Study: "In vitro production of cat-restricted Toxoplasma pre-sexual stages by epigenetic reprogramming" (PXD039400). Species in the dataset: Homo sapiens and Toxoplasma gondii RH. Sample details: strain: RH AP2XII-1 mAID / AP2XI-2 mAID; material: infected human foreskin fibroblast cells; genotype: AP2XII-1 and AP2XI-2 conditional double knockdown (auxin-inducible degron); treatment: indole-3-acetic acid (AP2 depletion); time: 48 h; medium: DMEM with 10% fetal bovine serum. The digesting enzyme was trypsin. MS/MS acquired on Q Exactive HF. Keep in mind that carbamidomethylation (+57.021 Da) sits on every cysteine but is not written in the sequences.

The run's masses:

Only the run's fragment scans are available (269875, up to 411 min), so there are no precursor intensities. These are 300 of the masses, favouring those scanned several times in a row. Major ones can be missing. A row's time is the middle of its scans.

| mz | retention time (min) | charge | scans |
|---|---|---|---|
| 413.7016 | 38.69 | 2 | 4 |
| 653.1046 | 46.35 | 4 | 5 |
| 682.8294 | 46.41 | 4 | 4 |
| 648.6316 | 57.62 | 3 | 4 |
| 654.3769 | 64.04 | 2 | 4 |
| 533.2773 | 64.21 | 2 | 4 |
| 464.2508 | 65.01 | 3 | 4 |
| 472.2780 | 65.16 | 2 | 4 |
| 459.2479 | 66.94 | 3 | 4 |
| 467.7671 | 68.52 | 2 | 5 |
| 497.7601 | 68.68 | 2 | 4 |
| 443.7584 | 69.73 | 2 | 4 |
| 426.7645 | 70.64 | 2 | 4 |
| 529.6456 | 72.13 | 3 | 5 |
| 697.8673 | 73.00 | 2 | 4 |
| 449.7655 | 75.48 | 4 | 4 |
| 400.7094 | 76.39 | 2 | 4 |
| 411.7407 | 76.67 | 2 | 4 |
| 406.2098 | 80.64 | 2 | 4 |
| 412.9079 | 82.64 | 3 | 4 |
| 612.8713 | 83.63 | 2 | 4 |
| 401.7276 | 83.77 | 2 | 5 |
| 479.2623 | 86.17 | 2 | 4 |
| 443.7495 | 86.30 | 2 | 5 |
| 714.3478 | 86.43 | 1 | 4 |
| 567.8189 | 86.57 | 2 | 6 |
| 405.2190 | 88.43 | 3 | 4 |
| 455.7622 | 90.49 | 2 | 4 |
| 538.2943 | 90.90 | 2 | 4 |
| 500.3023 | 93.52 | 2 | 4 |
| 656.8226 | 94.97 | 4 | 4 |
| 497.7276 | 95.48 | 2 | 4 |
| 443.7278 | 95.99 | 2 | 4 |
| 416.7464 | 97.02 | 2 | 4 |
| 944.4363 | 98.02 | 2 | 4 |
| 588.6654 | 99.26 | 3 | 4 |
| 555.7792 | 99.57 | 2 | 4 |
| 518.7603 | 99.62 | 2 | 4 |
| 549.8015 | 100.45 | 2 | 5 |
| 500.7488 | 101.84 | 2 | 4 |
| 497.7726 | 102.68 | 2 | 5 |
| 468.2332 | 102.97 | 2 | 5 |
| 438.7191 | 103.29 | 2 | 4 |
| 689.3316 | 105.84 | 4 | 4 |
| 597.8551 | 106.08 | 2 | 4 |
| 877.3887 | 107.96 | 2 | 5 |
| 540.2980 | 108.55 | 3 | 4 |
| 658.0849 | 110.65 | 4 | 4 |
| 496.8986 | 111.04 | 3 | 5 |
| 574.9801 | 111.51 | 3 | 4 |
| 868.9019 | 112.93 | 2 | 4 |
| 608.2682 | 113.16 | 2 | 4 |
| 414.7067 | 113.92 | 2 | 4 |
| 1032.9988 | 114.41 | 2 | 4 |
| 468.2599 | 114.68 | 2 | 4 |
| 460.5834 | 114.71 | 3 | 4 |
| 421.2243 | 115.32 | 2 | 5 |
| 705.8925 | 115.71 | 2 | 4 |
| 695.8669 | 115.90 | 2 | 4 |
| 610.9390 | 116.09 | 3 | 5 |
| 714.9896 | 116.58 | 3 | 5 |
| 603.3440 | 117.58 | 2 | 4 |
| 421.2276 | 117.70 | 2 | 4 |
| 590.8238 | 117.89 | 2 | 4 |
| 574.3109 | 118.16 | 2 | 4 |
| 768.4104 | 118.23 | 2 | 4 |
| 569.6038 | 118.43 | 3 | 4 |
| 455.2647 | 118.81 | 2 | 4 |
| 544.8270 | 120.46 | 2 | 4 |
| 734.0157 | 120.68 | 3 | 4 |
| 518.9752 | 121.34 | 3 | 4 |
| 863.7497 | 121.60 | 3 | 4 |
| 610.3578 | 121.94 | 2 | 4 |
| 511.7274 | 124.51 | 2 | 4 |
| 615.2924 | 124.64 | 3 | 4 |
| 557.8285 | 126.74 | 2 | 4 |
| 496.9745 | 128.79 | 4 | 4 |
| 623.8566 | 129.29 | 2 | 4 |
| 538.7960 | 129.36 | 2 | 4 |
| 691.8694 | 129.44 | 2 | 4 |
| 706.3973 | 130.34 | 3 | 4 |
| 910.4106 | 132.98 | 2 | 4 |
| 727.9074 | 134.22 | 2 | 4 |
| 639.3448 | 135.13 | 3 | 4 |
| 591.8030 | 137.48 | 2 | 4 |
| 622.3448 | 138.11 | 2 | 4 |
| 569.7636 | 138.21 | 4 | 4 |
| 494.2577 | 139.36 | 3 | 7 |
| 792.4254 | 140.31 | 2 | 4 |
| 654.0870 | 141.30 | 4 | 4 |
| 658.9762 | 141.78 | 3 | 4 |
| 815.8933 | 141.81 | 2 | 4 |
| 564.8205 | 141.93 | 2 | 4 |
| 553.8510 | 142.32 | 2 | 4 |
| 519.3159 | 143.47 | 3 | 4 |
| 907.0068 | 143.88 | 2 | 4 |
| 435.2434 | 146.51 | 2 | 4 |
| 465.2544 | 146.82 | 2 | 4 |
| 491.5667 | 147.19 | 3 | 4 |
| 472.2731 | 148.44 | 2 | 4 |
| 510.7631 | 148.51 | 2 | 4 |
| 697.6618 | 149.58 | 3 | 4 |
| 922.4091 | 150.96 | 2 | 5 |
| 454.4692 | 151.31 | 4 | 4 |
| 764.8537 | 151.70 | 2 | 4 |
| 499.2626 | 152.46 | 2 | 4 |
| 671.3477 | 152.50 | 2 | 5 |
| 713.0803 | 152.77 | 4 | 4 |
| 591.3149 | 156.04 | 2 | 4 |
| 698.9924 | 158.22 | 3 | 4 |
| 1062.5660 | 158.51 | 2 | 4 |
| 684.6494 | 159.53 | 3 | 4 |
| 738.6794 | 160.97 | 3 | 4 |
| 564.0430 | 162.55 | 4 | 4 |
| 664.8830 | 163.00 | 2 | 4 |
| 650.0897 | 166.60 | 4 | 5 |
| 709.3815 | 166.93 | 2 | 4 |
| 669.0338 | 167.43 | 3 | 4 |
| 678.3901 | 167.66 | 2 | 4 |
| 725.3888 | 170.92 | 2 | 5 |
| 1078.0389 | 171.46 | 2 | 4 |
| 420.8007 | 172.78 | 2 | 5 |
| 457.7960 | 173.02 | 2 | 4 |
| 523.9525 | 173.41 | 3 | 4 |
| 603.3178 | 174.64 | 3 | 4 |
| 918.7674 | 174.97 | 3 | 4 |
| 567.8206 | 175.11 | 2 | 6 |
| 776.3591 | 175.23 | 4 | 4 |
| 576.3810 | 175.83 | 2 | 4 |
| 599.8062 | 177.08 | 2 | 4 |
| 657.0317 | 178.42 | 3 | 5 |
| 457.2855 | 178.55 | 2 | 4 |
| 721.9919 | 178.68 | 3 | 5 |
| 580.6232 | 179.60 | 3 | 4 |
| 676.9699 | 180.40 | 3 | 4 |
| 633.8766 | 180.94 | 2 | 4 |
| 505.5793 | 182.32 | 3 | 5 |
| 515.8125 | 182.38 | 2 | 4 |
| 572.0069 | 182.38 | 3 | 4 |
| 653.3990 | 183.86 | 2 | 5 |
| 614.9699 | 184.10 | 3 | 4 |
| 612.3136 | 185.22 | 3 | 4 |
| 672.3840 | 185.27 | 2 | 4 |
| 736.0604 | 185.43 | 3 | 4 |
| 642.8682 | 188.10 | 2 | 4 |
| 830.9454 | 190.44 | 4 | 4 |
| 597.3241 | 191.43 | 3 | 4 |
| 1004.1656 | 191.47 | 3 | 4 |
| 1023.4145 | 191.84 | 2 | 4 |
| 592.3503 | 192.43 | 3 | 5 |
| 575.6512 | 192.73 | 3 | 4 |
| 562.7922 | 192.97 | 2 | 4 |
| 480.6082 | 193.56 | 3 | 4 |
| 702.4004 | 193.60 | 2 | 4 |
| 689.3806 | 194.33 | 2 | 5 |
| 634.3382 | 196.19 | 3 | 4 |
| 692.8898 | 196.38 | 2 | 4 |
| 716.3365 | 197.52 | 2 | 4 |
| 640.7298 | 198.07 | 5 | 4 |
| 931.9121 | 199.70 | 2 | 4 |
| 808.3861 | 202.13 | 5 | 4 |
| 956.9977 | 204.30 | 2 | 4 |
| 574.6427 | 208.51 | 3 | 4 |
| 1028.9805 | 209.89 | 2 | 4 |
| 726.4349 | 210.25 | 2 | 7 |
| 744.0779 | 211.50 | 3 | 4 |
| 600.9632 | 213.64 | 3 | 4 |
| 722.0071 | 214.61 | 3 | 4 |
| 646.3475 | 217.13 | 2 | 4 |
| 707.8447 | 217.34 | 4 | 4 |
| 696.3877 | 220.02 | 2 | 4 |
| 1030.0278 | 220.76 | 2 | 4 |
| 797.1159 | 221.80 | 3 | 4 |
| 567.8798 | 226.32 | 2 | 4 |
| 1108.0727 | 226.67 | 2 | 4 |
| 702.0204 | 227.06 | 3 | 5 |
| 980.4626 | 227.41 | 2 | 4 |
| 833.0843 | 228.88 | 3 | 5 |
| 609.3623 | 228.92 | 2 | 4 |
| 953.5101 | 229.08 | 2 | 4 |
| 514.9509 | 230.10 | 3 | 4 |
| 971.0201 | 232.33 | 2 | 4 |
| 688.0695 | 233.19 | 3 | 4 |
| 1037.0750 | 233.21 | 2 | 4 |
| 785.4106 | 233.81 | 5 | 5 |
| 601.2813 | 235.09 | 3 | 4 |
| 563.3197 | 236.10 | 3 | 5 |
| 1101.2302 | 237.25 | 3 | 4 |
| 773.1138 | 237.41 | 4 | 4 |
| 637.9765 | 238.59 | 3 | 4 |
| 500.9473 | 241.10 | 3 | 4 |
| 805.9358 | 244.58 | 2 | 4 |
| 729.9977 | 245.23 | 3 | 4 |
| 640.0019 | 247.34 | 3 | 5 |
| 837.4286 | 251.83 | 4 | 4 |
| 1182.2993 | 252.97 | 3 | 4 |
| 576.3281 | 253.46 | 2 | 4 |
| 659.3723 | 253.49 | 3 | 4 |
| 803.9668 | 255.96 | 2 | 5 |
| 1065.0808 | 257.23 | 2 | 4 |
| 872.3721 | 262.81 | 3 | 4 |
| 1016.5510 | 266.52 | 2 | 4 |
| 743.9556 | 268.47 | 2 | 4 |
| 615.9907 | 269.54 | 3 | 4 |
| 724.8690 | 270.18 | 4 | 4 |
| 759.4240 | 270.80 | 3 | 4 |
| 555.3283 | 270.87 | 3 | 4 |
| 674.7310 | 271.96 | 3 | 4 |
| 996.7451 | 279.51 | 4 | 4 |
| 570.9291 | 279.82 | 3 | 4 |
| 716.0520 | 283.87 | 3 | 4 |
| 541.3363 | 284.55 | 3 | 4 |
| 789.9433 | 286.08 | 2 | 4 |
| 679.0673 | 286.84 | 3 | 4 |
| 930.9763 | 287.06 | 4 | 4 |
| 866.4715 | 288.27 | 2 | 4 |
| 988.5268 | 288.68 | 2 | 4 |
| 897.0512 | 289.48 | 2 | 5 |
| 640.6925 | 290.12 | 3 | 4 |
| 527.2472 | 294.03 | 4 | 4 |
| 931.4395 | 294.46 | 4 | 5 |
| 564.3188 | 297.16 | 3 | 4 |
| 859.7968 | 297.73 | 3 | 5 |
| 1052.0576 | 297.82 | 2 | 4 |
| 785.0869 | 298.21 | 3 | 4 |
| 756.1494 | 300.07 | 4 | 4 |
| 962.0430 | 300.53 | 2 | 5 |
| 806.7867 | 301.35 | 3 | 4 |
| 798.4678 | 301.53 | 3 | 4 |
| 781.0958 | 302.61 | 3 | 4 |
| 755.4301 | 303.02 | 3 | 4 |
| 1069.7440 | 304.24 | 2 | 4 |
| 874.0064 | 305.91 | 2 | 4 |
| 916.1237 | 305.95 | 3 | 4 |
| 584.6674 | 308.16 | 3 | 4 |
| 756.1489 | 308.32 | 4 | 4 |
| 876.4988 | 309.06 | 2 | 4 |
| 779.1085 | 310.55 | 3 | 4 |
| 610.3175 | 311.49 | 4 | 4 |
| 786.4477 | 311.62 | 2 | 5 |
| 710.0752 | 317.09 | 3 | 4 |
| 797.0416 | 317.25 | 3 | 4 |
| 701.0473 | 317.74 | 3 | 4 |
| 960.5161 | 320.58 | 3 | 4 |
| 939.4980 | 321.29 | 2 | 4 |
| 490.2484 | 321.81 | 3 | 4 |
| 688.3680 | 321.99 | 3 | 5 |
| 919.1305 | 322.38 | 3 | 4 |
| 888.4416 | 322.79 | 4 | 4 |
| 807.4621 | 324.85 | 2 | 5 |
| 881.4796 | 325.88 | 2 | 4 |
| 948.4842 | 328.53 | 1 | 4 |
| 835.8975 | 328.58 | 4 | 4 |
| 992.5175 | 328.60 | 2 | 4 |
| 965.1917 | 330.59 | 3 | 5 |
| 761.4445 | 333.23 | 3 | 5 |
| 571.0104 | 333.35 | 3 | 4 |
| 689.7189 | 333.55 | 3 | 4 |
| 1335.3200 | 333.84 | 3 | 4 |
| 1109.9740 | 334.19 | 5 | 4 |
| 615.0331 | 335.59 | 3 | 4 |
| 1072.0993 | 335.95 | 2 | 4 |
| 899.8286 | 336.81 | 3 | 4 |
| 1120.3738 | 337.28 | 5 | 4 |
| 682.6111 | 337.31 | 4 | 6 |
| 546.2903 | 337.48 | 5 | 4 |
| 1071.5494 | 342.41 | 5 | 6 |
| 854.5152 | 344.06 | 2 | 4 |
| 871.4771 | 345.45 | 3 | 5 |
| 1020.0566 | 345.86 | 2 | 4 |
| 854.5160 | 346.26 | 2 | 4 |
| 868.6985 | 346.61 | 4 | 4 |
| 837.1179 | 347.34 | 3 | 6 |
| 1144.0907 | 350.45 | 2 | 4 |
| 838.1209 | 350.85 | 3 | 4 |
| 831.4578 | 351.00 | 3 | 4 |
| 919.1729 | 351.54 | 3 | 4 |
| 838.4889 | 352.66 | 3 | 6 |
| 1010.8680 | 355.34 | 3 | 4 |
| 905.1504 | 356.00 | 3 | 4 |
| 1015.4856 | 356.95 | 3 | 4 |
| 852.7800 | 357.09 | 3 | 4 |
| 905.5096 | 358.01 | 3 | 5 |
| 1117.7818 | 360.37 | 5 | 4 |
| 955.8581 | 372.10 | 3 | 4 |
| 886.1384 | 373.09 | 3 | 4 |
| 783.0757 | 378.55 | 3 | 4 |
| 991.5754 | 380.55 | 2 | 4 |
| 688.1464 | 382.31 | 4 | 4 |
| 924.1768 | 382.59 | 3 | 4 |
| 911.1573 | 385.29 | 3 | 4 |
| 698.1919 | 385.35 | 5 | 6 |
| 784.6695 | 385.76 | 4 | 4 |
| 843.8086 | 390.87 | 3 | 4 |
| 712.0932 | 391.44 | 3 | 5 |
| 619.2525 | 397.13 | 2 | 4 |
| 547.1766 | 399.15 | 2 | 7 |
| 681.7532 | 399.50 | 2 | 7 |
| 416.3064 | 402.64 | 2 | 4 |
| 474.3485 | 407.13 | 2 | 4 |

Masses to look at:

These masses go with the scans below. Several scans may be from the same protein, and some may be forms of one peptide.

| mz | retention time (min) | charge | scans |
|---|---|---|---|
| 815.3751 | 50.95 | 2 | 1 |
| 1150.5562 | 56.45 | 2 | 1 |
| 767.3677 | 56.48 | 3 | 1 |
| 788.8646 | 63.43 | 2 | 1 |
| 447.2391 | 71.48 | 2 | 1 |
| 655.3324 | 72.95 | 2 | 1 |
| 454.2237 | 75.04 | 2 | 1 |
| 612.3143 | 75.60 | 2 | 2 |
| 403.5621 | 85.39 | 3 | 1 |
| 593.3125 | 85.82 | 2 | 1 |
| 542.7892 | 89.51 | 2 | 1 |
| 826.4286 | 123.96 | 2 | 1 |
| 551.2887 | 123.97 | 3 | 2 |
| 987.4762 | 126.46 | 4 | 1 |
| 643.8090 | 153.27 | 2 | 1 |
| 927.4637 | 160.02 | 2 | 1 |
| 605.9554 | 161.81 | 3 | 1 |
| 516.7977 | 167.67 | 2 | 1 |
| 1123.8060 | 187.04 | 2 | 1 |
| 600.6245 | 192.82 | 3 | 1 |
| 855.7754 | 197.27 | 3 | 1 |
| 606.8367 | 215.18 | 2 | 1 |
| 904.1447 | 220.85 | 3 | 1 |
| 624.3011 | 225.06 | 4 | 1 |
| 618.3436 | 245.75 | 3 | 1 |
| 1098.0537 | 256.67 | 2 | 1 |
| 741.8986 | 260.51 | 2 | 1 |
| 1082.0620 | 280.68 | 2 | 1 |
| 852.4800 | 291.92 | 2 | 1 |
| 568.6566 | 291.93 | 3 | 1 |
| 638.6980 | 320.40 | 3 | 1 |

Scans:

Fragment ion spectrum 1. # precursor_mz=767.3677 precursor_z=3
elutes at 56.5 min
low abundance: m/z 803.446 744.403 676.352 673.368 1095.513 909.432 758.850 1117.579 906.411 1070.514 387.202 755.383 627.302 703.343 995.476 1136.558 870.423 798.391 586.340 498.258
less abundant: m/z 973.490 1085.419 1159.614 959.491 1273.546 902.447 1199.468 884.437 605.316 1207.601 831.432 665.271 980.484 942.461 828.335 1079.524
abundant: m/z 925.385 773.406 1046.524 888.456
What it could be:
1. LGAPATSEAGSAGEQAEPASLEEK (90%)
Fragment ions: 387.202 is y7^2+; 498.258 is int(PASLE); 605.316 is y5; 627.302 is int(PASLEE); 676.352 is y6; 773.406 is y7; 798.391 is b9; 884.437 is y8-H2O; 902.447 is y8; 942.461 is b11; 973.490 is y9; 995.476 is b12-H2O; 1070.514 is b13

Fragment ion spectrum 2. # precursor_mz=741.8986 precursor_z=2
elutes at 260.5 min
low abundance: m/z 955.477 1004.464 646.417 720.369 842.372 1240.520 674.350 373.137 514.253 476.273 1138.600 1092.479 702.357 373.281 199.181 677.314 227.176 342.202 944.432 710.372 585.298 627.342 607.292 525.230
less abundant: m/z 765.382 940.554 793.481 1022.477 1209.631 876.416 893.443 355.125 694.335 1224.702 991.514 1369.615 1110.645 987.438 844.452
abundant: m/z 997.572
What it could be:
1. EENLGFFSSVLLK (99%)
Fragment ions: 199.181 is int(LL-CO); 227.176 is int(LL); 355.125 is b3-H2O; 373.137 is b3; 373.281 is y3; 525.230 is b5-H2O; 646.417 is y6; 793.481 is y7; 940.554 is y8; 997.572 is y9; 1110.645 is y10; 1224.702 is y11

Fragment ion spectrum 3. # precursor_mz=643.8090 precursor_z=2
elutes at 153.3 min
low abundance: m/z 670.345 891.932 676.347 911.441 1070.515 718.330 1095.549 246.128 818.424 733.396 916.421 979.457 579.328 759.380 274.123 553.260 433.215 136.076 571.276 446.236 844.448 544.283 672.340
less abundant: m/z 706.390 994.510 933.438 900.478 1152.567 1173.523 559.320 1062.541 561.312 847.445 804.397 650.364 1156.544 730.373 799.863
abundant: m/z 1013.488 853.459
What it could be:
1. LCCFFLEAAR (99%)
Fragment ions: 246.128 is a2; 274.123 is b2; 446.236 is y4; 559.320 is y5; 706.390 is y6; 853.459 is y7; 1013.488 is y8; 1173.523 is y9

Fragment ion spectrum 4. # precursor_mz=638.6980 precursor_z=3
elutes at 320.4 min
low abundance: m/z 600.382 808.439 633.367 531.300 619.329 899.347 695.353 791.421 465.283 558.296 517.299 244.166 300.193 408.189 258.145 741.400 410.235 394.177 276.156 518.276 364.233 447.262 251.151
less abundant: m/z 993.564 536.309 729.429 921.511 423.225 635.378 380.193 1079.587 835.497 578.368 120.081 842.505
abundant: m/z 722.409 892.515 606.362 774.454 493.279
What it could be:
1. LEHLLPAFTGISVLFEK (99%)
Fragment ions: 120.081 is imm(F); 251.151 is int(HL); 258.145 is y2-H2O; 276.156 is y2; 300.193 is int(ISV); 364.233 is int(HLL); 380.193 is b3; 423.225 is y3; 447.262 is int(SVLF); 465.283 is a4; 493.279 is b4; 536.309 is y4; 578.368 is a5; 606.362 is b5; 635.378 is y5; 722.409 is y6; 774.454 is b7; 835.497 is y7; 892.515 is y8; 993.564 is y9; 1079.587 is b10

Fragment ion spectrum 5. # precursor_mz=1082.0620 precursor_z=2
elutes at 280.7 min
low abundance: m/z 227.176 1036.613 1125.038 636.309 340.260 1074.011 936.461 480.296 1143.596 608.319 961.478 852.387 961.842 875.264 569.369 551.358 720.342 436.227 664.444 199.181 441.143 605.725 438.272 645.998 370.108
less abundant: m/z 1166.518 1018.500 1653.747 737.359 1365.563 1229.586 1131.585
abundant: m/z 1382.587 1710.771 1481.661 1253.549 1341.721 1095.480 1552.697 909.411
What it could be:
1. ILLLGTAVESAWGDEQSAFR (99%)
Fragment ions: 199.181 is a2; 227.176 is b2; 340.260 is b3; 608.319 is y5; 664.444 is b7-H2O; 720.342 is y6-NH3; 737.359 is y6; 852.387 is y7; 909.411 is y8; 1095.480 is y9; 1166.518 is y10; 1253.549 is y11; 1365.563 is y12-NH3; 1382.587 is y12; 1481.661 is y13; 1552.697 is y14; 1653.747 is y15; 1710.771 is y16

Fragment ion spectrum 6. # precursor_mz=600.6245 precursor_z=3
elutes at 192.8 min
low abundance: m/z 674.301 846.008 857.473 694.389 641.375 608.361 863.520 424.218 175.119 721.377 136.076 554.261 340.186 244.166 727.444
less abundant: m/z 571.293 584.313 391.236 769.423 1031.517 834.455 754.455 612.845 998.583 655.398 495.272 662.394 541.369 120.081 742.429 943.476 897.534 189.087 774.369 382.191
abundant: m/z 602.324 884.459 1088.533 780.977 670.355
What it could be:
1. SEEDDPELMIHIPFK (90%)
Fragment ions: 120.081 is imm(F); 189.087 is a2; 391.236 is y3; 612.845 is y10^2+; 641.375 is y5; 670.355 is y11^2+; 754.455 is y6; 998.583 is y8

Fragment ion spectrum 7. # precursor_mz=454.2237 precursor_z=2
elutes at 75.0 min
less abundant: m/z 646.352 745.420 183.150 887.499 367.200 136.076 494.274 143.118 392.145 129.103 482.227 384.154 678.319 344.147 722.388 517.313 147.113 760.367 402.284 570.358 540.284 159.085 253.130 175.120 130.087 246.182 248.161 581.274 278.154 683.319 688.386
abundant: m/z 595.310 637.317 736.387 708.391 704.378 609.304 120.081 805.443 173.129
What it could be:
1. FGYYVMK (90%)
Fragment ions: 120.081 is imm(F); 129.103 is y1-H2O; 130.087 is y1-NH3; 136.076 is imm(Y); 147.113 is y1; 278.154 is y2; 540.284 is y4; 760.367 is y6
Probable second peptide in the scan: VPILDGYK [z=2] - 367.200 is y3; 482.227 is y4; 595.310 is y5; 708.391 is y6; 805.443 is y7

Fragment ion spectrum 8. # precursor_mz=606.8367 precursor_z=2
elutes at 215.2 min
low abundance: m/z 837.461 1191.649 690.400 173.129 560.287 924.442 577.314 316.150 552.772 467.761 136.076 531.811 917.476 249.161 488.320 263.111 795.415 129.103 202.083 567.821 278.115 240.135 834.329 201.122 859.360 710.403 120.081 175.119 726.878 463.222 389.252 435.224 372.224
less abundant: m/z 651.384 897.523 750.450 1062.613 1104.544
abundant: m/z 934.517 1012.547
What it could be:
1. SIDFVYVLTR (99%)
Fragment ions: 120.081 is imm(F); 136.076 is imm(Y); 173.129 is a2; 175.119 is y1; 201.122 is b2; 316.150 is b3; 372.224 is y3-NH3; 389.252 is y3; 435.224 is a4; 463.222 is b4; 488.320 is y4; 651.384 is y5; 750.450 is y6; 897.523 is y7; 1012.547 is y8

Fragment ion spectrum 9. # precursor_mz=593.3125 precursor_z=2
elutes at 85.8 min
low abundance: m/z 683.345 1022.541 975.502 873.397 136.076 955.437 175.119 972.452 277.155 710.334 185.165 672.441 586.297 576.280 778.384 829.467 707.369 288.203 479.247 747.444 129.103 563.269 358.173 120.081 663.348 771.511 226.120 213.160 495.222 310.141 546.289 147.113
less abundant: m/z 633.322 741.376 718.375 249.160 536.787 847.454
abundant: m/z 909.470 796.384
What it could be:
1. YIIYSEELR (99%)
Fragment ions: 136.076 is imm(Y); 175.119 is y1; 249.160 is a2; 277.155 is b2; 288.203 is y2; 546.289 is y4; 633.322 is y5; 796.384 is y6; 909.470 is y7

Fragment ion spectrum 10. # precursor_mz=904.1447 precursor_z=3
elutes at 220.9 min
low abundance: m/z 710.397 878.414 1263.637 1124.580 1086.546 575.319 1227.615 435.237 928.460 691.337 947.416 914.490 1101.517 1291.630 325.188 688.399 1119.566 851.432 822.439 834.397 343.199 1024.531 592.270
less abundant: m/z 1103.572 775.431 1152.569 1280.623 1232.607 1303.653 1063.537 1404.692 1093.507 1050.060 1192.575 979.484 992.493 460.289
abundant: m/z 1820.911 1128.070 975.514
What it could be:
1. LASALPSIHPTAFTAEQAESLDALTR (99%)
Fragment ions: 325.188 is b4-H2O; 343.199 is b4; 435.237 is int(PSIH); 460.289 is y4; 575.319 is y5; 688.399 is y6; 775.431 is y7; 975.514 is y9; 979.484 is y18^2+; 1086.546 is y10-NH3; 1103.572 is y10; 1119.566 is y21-NH3^2+; 1128.070 is y21^2+; 1152.569 is b23-H2O^2+; 1232.607 is y11; 1263.637 is y24^2+; 1303.653 is y12; 1404.692 is y13; 1820.911 is y17

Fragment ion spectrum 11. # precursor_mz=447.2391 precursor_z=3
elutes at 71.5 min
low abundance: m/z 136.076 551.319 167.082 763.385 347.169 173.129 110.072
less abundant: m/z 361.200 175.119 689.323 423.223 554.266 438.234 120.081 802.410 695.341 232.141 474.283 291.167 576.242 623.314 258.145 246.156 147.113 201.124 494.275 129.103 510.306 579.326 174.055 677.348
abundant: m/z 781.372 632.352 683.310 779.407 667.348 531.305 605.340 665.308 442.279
What it could be:
1. ISSLHLIGGDN(deam)GR (90%)
Fragment ions: 110.072 is imm(H); 173.129 is a2; 175.119 is y1; 201.124 is b2; 232.141 is y2; 347.169 is y3; 576.242 is y6; 689.323 is y7; 802.410 is y8

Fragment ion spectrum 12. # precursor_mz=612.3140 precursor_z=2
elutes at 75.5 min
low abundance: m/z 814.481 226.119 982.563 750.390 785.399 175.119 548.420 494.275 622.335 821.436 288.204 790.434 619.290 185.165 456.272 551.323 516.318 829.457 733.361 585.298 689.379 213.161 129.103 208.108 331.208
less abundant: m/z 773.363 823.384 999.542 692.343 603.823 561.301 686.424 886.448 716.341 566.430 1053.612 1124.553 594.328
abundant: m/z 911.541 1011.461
What it could be:
1. VLTSMMGTVER (99%)
Fragment ions: 175.119 is y1; 185.165 is a2; 213.161 is b2; 561.301 is y5; 692.343 is y6; 823.384 is y7; 1011.461 is y9; 1124.553 is y10
Probable second peptide in the scan: QPLLGPPESMR [z=2] - 226.119 is b2; 619.290 is y5; 716.341 is y6; 773.363 is y7; 886.448 is y8

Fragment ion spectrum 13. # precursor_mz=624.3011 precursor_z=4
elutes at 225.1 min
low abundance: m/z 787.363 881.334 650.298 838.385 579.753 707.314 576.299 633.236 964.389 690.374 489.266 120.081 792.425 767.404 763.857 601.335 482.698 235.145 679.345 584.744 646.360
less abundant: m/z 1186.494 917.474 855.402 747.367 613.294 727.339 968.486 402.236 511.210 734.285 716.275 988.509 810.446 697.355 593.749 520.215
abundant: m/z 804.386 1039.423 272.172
What it could be:
1. HHNEDTFTGFLNIIQNPEDPR (99%)
Fragment ions: 120.081 is imm(F); 272.172 is y2; 482.698 is b8-H2O^2+; 511.210 is b9-H2O^2+; 520.215 is b9^2+; 584.744 is b10-H2O^2+; 593.749 is b10^2+; 613.294 is y5; 633.236 is b5; 650.298 is b11^2+; 707.314 is b12^2+; 716.275 is b6-H2O; 727.339 is y6; 734.285 is b6; 763.857 is b13^2+; 855.402 is y7; 964.389 is b8-H2O; 968.486 is y8; 1039.423 is b9; 1186.494 is b10

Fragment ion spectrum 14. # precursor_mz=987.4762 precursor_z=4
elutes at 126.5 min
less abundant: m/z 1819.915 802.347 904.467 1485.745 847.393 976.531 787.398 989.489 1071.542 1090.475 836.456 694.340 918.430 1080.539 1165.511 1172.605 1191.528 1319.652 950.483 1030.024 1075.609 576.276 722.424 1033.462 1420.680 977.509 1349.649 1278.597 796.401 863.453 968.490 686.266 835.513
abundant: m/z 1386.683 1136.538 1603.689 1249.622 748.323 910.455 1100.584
What it could be:
1. ISHFQHLIVEDQGSVEPAATLAPGEETGDAVGDSEGQR (90%)
Fragment ions: 576.276 is y5; 748.323 is y7; 787.398 is b14-H2O^2+; 796.401 is b14^2+; 802.347 is y16^2+; 847.393 is y8; 863.453 is b7; 910.455 is b16^2+; 918.430 is y9; 976.531 is b8; 1030.024 is b19^2+; 1033.462 is y10; 1071.542 is b20-H2O^2+; 1075.609 is b9; 1080.539 is b20^2+; 1090.475 is y11; 1172.605 is b22^2+; 1191.528 is y12; 1278.597 is y37^3+; 1420.680 is b27-NH3^2+; 1603.689 is y16; 1819.915 is b16

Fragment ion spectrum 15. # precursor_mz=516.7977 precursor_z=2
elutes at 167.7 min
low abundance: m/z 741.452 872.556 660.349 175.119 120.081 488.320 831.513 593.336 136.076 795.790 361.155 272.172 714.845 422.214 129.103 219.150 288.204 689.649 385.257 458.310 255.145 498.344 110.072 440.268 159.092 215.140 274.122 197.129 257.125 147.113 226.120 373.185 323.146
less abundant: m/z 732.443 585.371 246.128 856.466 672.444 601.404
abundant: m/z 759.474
What it could be:
1. CLSALSLLR (99%)
Fragment ions: 175.119 is y1; 246.128 is a2; 274.122 is b2; 288.204 is y2; 361.155 is b3; 488.320 is y4; 601.404 is y5; 672.444 is y6; 759.474 is y7; 872.556 is y8
Probable second peptide in the scan: EAVFSLLPR [z=2] - 272.172 is y2; 385.257 is y3; 498.344 is y4; 585.371 is y5; 732.443 is y6; 831.513 is y7

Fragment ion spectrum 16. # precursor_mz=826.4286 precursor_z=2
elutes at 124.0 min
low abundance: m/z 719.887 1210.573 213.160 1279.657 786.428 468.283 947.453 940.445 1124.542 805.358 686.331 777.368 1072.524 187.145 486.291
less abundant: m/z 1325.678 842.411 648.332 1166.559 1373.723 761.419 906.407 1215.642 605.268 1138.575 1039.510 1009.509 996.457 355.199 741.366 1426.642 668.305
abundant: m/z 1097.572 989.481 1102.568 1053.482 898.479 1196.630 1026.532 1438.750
What it could be:
1. TLSALIFTHAM(ox)TSSR (90%)
Fragment ions: 187.145 is a2; 355.199 is b4-H2O; 468.283 is b5-H2O; 486.291 is b5; 668.305 is y6; 741.366 is y7-CH4SO; 805.358 is y7; 842.411 is y8-CH4SO; 906.407 is y8; 989.481 is y9-CH4SO; 1053.482 is y9; 1102.568 is y10-CH4SO; 1166.559 is y10; 1215.642 is y11-CH4SO; 1279.657 is y11; 1373.723 is y13-CH4SO
Probable second peptide in the scan: LVLEVAQHLGESTVR [z=2] - 213.160 is b2; 648.332 is y6; 761.419 is y7; 1026.532 is y9; 1097.572 is y10; 1196.630 is y11; 1325.678 is y12

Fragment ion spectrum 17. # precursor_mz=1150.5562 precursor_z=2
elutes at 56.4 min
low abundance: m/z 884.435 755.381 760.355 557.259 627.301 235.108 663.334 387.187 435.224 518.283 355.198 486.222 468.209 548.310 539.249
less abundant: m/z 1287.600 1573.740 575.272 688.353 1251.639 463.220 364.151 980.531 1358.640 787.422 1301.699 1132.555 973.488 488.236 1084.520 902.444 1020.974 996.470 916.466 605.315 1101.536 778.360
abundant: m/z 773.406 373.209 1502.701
Same neutral mass as scan 1, at another charge and at about the same time. Recurring here: scan 1's y5, y7, y8 and y9.
What it could be:
1. LGAPATSEAGSAGEQAEPASLEEK (90%)
Fragment ions: 387.187 is y3-H2O; 486.222 is int(PATSE); 518.283 is y4; 557.259 is int(PATSEA); 605.315 is y5; 627.301 is int(PASLEE); 773.406 is y7; 778.360 is y16-H2O^2+; 884.435 is y8-H2O; 902.444 is y8; 973.488 is y9; 1020.974 is y21-H2O^2+; 1084.520 is y10-NH3; 1101.536 is y10; 1287.600 is y12; 1358.640 is y13; 1502.701 is y15; 1573.740 is y16

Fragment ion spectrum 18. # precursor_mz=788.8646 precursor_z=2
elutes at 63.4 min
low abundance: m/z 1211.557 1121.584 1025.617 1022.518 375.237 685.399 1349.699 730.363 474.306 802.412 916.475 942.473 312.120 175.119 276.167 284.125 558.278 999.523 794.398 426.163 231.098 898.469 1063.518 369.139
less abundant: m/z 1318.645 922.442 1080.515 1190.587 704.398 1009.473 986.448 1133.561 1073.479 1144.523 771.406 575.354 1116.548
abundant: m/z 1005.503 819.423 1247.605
What it could be:
1. EEAGGQWDETVVTR (99%)
Fragment ions: 175.119 is y1; 231.098 is a2; 276.167 is y2; 312.120 is b3-H2O; 369.139 is b4-H2O; 375.237 is y3; 426.163 is b5-H2O; 474.306 is y4; 558.278 is y9-H2O^2+; 575.354 is y5; 704.398 is y6; 819.423 is y7; 1005.503 is y8; 1133.561 is y9; 1190.587 is y10; 1247.605 is y11; 1318.645 is y12

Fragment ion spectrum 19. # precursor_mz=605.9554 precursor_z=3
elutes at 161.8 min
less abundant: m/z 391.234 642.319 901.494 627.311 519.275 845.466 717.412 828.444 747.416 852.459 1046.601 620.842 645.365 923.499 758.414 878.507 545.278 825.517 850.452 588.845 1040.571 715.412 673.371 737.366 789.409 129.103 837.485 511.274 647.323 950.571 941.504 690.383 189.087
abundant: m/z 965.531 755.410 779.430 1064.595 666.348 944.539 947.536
What it could be:
1. SEEDDPELM(ox)IHIPFK (60%)
Fragment ions: 129.103 is y1-H2O; 189.087 is a2; 391.234 is y3; 588.845 is y10-CH4SO^2+; 620.842 is y10^2+; 901.494 is y7

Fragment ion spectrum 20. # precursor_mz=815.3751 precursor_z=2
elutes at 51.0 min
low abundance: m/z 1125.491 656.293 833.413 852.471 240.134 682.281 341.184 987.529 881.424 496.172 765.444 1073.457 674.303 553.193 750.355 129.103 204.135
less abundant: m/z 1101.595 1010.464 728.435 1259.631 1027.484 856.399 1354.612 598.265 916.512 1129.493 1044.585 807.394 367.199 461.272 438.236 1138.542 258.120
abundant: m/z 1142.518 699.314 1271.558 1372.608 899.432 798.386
What it could be:
1. ASVTEDQTVTCAYGK (99%)
Fragment ions: 129.103 is y1-H2O; 204.135 is y2; 240.134 is b3-H2O; 341.184 is b4-H2O; 367.199 is y3; 438.236 is y4; 598.265 is y5; 699.314 is y6; 798.386 is y7; 881.424 is y8-H2O; 899.432 is y8; 1010.464 is y9-NH3; 1027.484 is y9; 1125.491 is y10-NH3; 1142.518 is y10; 1271.558 is y11; 1372.608 is y12

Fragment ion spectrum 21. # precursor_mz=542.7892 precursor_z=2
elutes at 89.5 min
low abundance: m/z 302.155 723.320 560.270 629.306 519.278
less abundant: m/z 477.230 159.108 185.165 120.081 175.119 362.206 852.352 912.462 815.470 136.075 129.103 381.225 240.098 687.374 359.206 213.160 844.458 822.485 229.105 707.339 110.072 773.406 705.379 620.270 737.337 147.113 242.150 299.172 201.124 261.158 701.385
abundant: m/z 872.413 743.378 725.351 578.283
What it could be:
1. VIFFTN(deam)GASK (99%)
Fragment ions: 120.081 is imm(F); 129.103 is y1-H2O; 147.113 is y1; 185.165 is a2; 213.160 is b2; 362.206 is y4; 477.230 is y5; 560.270 is y6-H2O; 578.283 is y6; 707.339 is y7-H2O; 725.351 is y7; 872.413 is y8

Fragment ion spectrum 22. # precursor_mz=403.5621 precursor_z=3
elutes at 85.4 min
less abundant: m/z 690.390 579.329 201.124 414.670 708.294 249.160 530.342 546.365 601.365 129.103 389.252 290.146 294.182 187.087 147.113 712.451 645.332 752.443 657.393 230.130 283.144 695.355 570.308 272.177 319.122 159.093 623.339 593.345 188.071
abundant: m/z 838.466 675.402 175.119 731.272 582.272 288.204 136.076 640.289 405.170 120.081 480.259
What it could be:
1. AWLYESALKK (90%)
Fragment ions: 129.103 is y1-H2O; 136.076 is imm(Y); 147.113 is y1; 159.093 is imm(W); 230.130 is a2; 546.365 is y5; 657.393 is y6-H2O; 675.402 is y6; 838.466 is y7

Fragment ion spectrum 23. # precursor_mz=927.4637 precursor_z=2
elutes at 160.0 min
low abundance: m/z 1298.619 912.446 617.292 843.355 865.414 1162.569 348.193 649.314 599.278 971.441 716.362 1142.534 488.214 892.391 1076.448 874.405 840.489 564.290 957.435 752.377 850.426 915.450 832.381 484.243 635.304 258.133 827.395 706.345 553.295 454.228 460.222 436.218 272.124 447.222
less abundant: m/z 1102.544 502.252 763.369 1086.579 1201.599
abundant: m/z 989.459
What it could be:
1. STTYSLVIPEGGFPEEK (99%)
Fragment ions: 272.124 is b3-H2O; 484.243 is y4-H2O; 488.214 is int(PEGGF); 502.252 is y4; 635.304 is b6-H2O; 649.314 is y5; 706.345 is y6; 752.377 is b7; 763.369 is y7; 874.405 is y8-H2O; 892.391 is y8; 971.441 is y9-H2O; 989.459 is y9; 1102.544 is y10; 1201.599 is y11

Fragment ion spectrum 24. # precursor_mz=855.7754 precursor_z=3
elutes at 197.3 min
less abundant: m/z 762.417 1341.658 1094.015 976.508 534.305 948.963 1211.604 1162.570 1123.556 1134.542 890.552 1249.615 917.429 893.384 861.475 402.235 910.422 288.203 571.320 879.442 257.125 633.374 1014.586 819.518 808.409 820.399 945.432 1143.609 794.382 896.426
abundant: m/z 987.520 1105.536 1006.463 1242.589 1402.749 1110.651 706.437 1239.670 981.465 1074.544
What it could be:
1. AGQVVTIWAAGAGATHSPPTDLVW(diox)K (25%)
Fragment ions: 257.125 is b3; 820.399 is y16^2+; 948.963 is y18^2+; 987.520 is y8; 1074.544 is y9; 1211.604 is y10

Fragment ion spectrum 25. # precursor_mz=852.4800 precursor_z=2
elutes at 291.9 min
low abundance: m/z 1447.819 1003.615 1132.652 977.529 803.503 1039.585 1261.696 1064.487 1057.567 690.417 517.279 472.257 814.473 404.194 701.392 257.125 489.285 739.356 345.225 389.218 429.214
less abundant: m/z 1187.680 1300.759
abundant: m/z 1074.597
What it could be:
1. GAQFLLPYINLEGIR (99%)
Fragment ions: 257.125 is b3; 345.225 is y3; 389.218 is int(QFL); 404.194 is b4; 489.285 is a5; 517.279 is b5; 701.392 is y6; 814.473 is y7; 977.529 is y8; 1057.567 is y9-NH3; 1074.597 is y9; 1187.680 is y10; 1300.759 is y11; 1447.819 is y12
Probable second peptide in the scan: GLGTDEESILTLLTSR [z=2] - 690.417 is y6; 803.503 is y7; 1003.615 is y9; 1132.652 is y10; 1261.696 is y11

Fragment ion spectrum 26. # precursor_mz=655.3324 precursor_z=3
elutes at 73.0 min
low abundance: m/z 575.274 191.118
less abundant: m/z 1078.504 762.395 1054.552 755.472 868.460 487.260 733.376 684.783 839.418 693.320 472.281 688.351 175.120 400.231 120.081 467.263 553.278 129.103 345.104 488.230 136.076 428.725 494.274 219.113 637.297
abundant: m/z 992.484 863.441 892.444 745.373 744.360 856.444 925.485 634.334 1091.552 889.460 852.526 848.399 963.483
What it could be: no confident match
A peptide near this m/z would explain some peaks: AFVETQFSPAGR [z=2] - 175.120 is y1; 219.113 is b2; 400.231 is y4; 487.260 is y5; 634.334 is y6; 762.395 is y7; 863.441 is y8; 992.484 is y9; 1091.552 is y10

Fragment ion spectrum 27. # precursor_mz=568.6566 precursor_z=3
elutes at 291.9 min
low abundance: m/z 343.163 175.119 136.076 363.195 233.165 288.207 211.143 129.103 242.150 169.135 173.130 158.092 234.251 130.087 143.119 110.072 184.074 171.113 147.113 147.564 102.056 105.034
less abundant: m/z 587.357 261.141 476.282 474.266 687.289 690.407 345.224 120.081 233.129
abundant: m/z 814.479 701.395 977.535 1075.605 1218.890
The same neutral mass as scan 25, in a different charge state and at about the same time. Shared peaks include that scan's y3, y6, y7 and y8.
What it could be:
1. GAQFLLPYINLEGIR (98%)
Fragment ions: 102.056 is imm(E); 120.081 is imm(F); 136.076 is imm(Y); 143.119 is int(GI-CO); 158.092 is y1-NH3; 171.113 is int(GI); 175.119 is y1; 211.143 is int(LP); 288.207 is y2; 345.224 is y3; 474.266 is y4; 587.357 is y5; 701.395 is y6; 814.479 is y7; 977.535 is y8

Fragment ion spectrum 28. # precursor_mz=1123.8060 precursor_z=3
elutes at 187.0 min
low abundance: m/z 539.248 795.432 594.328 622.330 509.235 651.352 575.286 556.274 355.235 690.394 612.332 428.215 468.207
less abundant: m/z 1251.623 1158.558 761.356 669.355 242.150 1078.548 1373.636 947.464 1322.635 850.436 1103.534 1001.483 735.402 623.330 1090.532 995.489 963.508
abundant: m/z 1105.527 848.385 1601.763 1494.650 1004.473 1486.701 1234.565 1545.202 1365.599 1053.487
What it could be: unidentified

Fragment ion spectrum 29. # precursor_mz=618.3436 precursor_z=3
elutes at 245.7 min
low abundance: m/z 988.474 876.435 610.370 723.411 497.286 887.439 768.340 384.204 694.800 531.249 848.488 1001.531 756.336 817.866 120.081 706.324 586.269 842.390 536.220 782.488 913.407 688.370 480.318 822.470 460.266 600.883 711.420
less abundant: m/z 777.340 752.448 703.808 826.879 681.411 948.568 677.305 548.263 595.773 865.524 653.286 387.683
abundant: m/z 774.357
What it could be:
1. VFHLLAALTLPECAAAR (99%)
Fragment ions: 120.081 is imm(F); 384.204 is b3; 387.683 is y7^2+; 497.286 is b4; 548.263 is y5; 610.370 is b5; 677.305 is y6; 681.411 is b6; 752.448 is b7; 756.336 is y7-H2O; 774.357 is y7; 865.524 is b8; 887.439 is y8; 948.568 is b9-H2O; 988.474 is y9

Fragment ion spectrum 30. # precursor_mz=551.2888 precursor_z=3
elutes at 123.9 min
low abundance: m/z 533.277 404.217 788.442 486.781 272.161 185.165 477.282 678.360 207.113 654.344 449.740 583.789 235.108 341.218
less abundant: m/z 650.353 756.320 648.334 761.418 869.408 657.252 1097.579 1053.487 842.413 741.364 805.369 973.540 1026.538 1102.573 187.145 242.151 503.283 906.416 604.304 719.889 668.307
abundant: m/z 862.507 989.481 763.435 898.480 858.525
Same neutral mass as scan 16, at another charge and at about the same time. Shared peaks include that scan's y6, y7, y8 and y9.
What it could be:
1. TLSALIFTHAM(ox)TSSR (90%)
Fragment ions: 187.145 is a2; 583.789 is y10^2+; 668.307 is y6; 741.364 is y7-CH4SO; 805.369 is y7; 842.413 is y8-CH4SO; 906.416 is y8; 989.481 is y9-CH4SO; 1053.487 is y9; 1102.573 is y10-CH4SO
Probable second peptide in the scan: LVLEVAQHLGESTVR [z=3] - 648.334 is y6; 761.418 is y7; 898.480 is y8; 1026.538 is y9; 1097.579 is y10

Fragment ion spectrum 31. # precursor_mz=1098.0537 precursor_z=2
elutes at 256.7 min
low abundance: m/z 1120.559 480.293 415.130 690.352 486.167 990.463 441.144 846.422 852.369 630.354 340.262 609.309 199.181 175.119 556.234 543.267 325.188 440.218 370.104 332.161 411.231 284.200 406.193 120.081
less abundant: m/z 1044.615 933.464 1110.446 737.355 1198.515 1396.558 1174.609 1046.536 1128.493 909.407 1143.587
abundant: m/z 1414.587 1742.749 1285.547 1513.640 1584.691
Against scan 5, this peptide measures about 31.98 Da heavier. Shared peaks include scan 5's b3, y6 and y8. Moved by the same mass: scan 5's y10 to 1198.515, y11 to 1285.547, y12 to 1414.587, y13 to 1513.640, y14 to 1584.691.
What it could be:
1. ILLLGTAVESAW(diox)GDEQSAFR (90%)
Fragment ions: 120.081 is imm(F); 175.119 is y1; 199.181 is a2; 340.262 is b3; 737.355 is y6; 909.407 is y8; 1110.446 is y9-NH3; 1198.515 is y10; 1285.547 is y11; 1396.558 is y12-H2O; 1414.587 is y12; 1513.640 is y13; 1584.691 is y14; 1742.749 is y16

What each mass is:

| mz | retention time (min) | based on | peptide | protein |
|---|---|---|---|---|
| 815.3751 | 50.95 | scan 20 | ASVTEDQTVTCAYGK | SRS38A (B9QP91) |
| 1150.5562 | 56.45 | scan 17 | LGAPATSEAGSAGEQAEPASLEEK | RAP domain-containing protein (B9QN87) |
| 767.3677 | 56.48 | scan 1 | LGAPATSEAGSAGEQAEPASLEEK | RAP domain-containing protein (B9QN87) |
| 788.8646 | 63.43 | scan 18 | EEAGGQWDETVVTR | RAP domain-containing protein (B9QN87) |
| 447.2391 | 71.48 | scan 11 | ISSLHLIGGDN(deam)GR | PITH domain-containing protein 1 (B9PTI9) |
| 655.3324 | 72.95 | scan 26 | not assigned | - |
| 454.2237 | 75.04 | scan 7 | FGYYVMK | RAP domain-containing protein (B9QN87) |
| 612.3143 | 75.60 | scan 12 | VLTSMMGTVER | RAP domain-containing protein (B9QN87) |
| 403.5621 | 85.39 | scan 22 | AWLYESALKK | RAP domain-containing protein (B9QN87) |
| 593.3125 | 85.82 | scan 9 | YIIYSEELR | RAP domain-containing protein (B9QN87) |
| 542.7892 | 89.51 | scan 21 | VIFFTN(deam)GASK | HAD hydrolase, family IIA protein (V4Z0N6) |
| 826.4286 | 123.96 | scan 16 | TLSALIFTHAM(ox)TSSR | RAP domain-containing protein (B9QN87) |
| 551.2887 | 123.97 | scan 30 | TLSALIFTHAM(ox)TSSR | RAP domain-containing protein (B9QN87) |
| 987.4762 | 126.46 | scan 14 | ISHFQHLIVEDQGSVEPAATLAPGEETGDAVGDSEGQR | RAP domain-containing protein (B9QN87) |
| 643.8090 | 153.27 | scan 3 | LCCFFLEAAR | RAP domain-containing protein (B9QN87) |
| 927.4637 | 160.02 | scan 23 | STTYSLVIPEGGFPEEK | SRS38A (B9QP91) |
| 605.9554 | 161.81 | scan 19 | SEEDDPELM(ox)IHIPFK (uncertain) | PITH domain-containing protein 1 (B9PTI9), if the peptide is right |
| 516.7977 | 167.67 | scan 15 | CLSALSLLR | RAP domain-containing protein (B9QN87) |
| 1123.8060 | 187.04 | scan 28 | not assigned | - |
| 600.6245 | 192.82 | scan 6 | SEEDDPELMIHIPFK | PITH domain-containing protein 1 (B9PTI9) |
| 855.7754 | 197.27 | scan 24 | AGQVVTIWAAGAGATHSPPTDLVW(diox)K (only a guess) | LMNA, if the peptide is right |
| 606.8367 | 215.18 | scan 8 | SIDFVYVLTR | RAP domain-containing protein (B9QN87) |
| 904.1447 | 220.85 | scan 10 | LASALPSIHPTAFTAEQAESLDALTR | HAD hydrolase, family IIA protein (V4Z0N6) |
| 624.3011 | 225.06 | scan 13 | HHNEDTFTGFLNIIQNPEDPR | RAP domain-containing protein (B9QN87) |
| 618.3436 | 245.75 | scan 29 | VFHLLAALTLPECAAAR | RAP domain-containing protein (B9QN87) |
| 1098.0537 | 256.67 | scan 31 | ILLLGTAVESAW(diox)GDEQSAFR | GJA1 |
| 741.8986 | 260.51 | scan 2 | EENLGFFSSVLLK | RAP domain-containing protein (B9QN87) |
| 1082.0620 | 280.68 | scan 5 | ILLLGTAVESAWGDEQSAFR | GJA1 |
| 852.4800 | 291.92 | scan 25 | GAQFLLPYINLEGIR | PITH domain-containing protein 1 (B9PTI9) |
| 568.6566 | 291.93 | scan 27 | GAQFLLPYINLEGIR | PITH domain-containing protein 1 (B9PTI9) |
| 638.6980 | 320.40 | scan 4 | LEHLLPAFTGISVLFEK | RAP domain-containing protein (B9QN87) |

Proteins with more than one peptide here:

- Scans 1, 2, 3, 4, 7, 8, 9, 12, 13, 14, 15, 16, 17, 18, 22, 29 and 30: 15 peptides of RAP domain-containing protein (BN1205_031130, B9QN87, Toxoplasma gondii). These scans cover residues 362-371, 392-401, 411-434, 502-518, 572-609, 647-663, 742-750, 754-766, 782-796, 807-817, 842-855, 871-880, 914-920 and 1044-1073 of its 1108 residues.
- Scans 6, 11, 25 and 27: 3 peptides of PITH domain-containing protein 1 (BN1205_083880, B9PTI9, Toxoplasma gondii). These scans cover residues 19-33, 62-76 and 81-93 of its 208 residues. Scan 19 may belong here too.
- Scans 10 and 21: 2 peptides of HAD hydrolase, family IIA protein (TGVEG_289980, V4Z0N6, Toxoplasma gondii). These scans cover residues 241-266 and 322-331 of its 599 residues.
- Scans 20 and 23: 2 peptides of SRS38A (BN1205_085765, B9QP91, Toxoplasma gondii). These scans cover residues 215-229 and 302-318 of its 389 residues.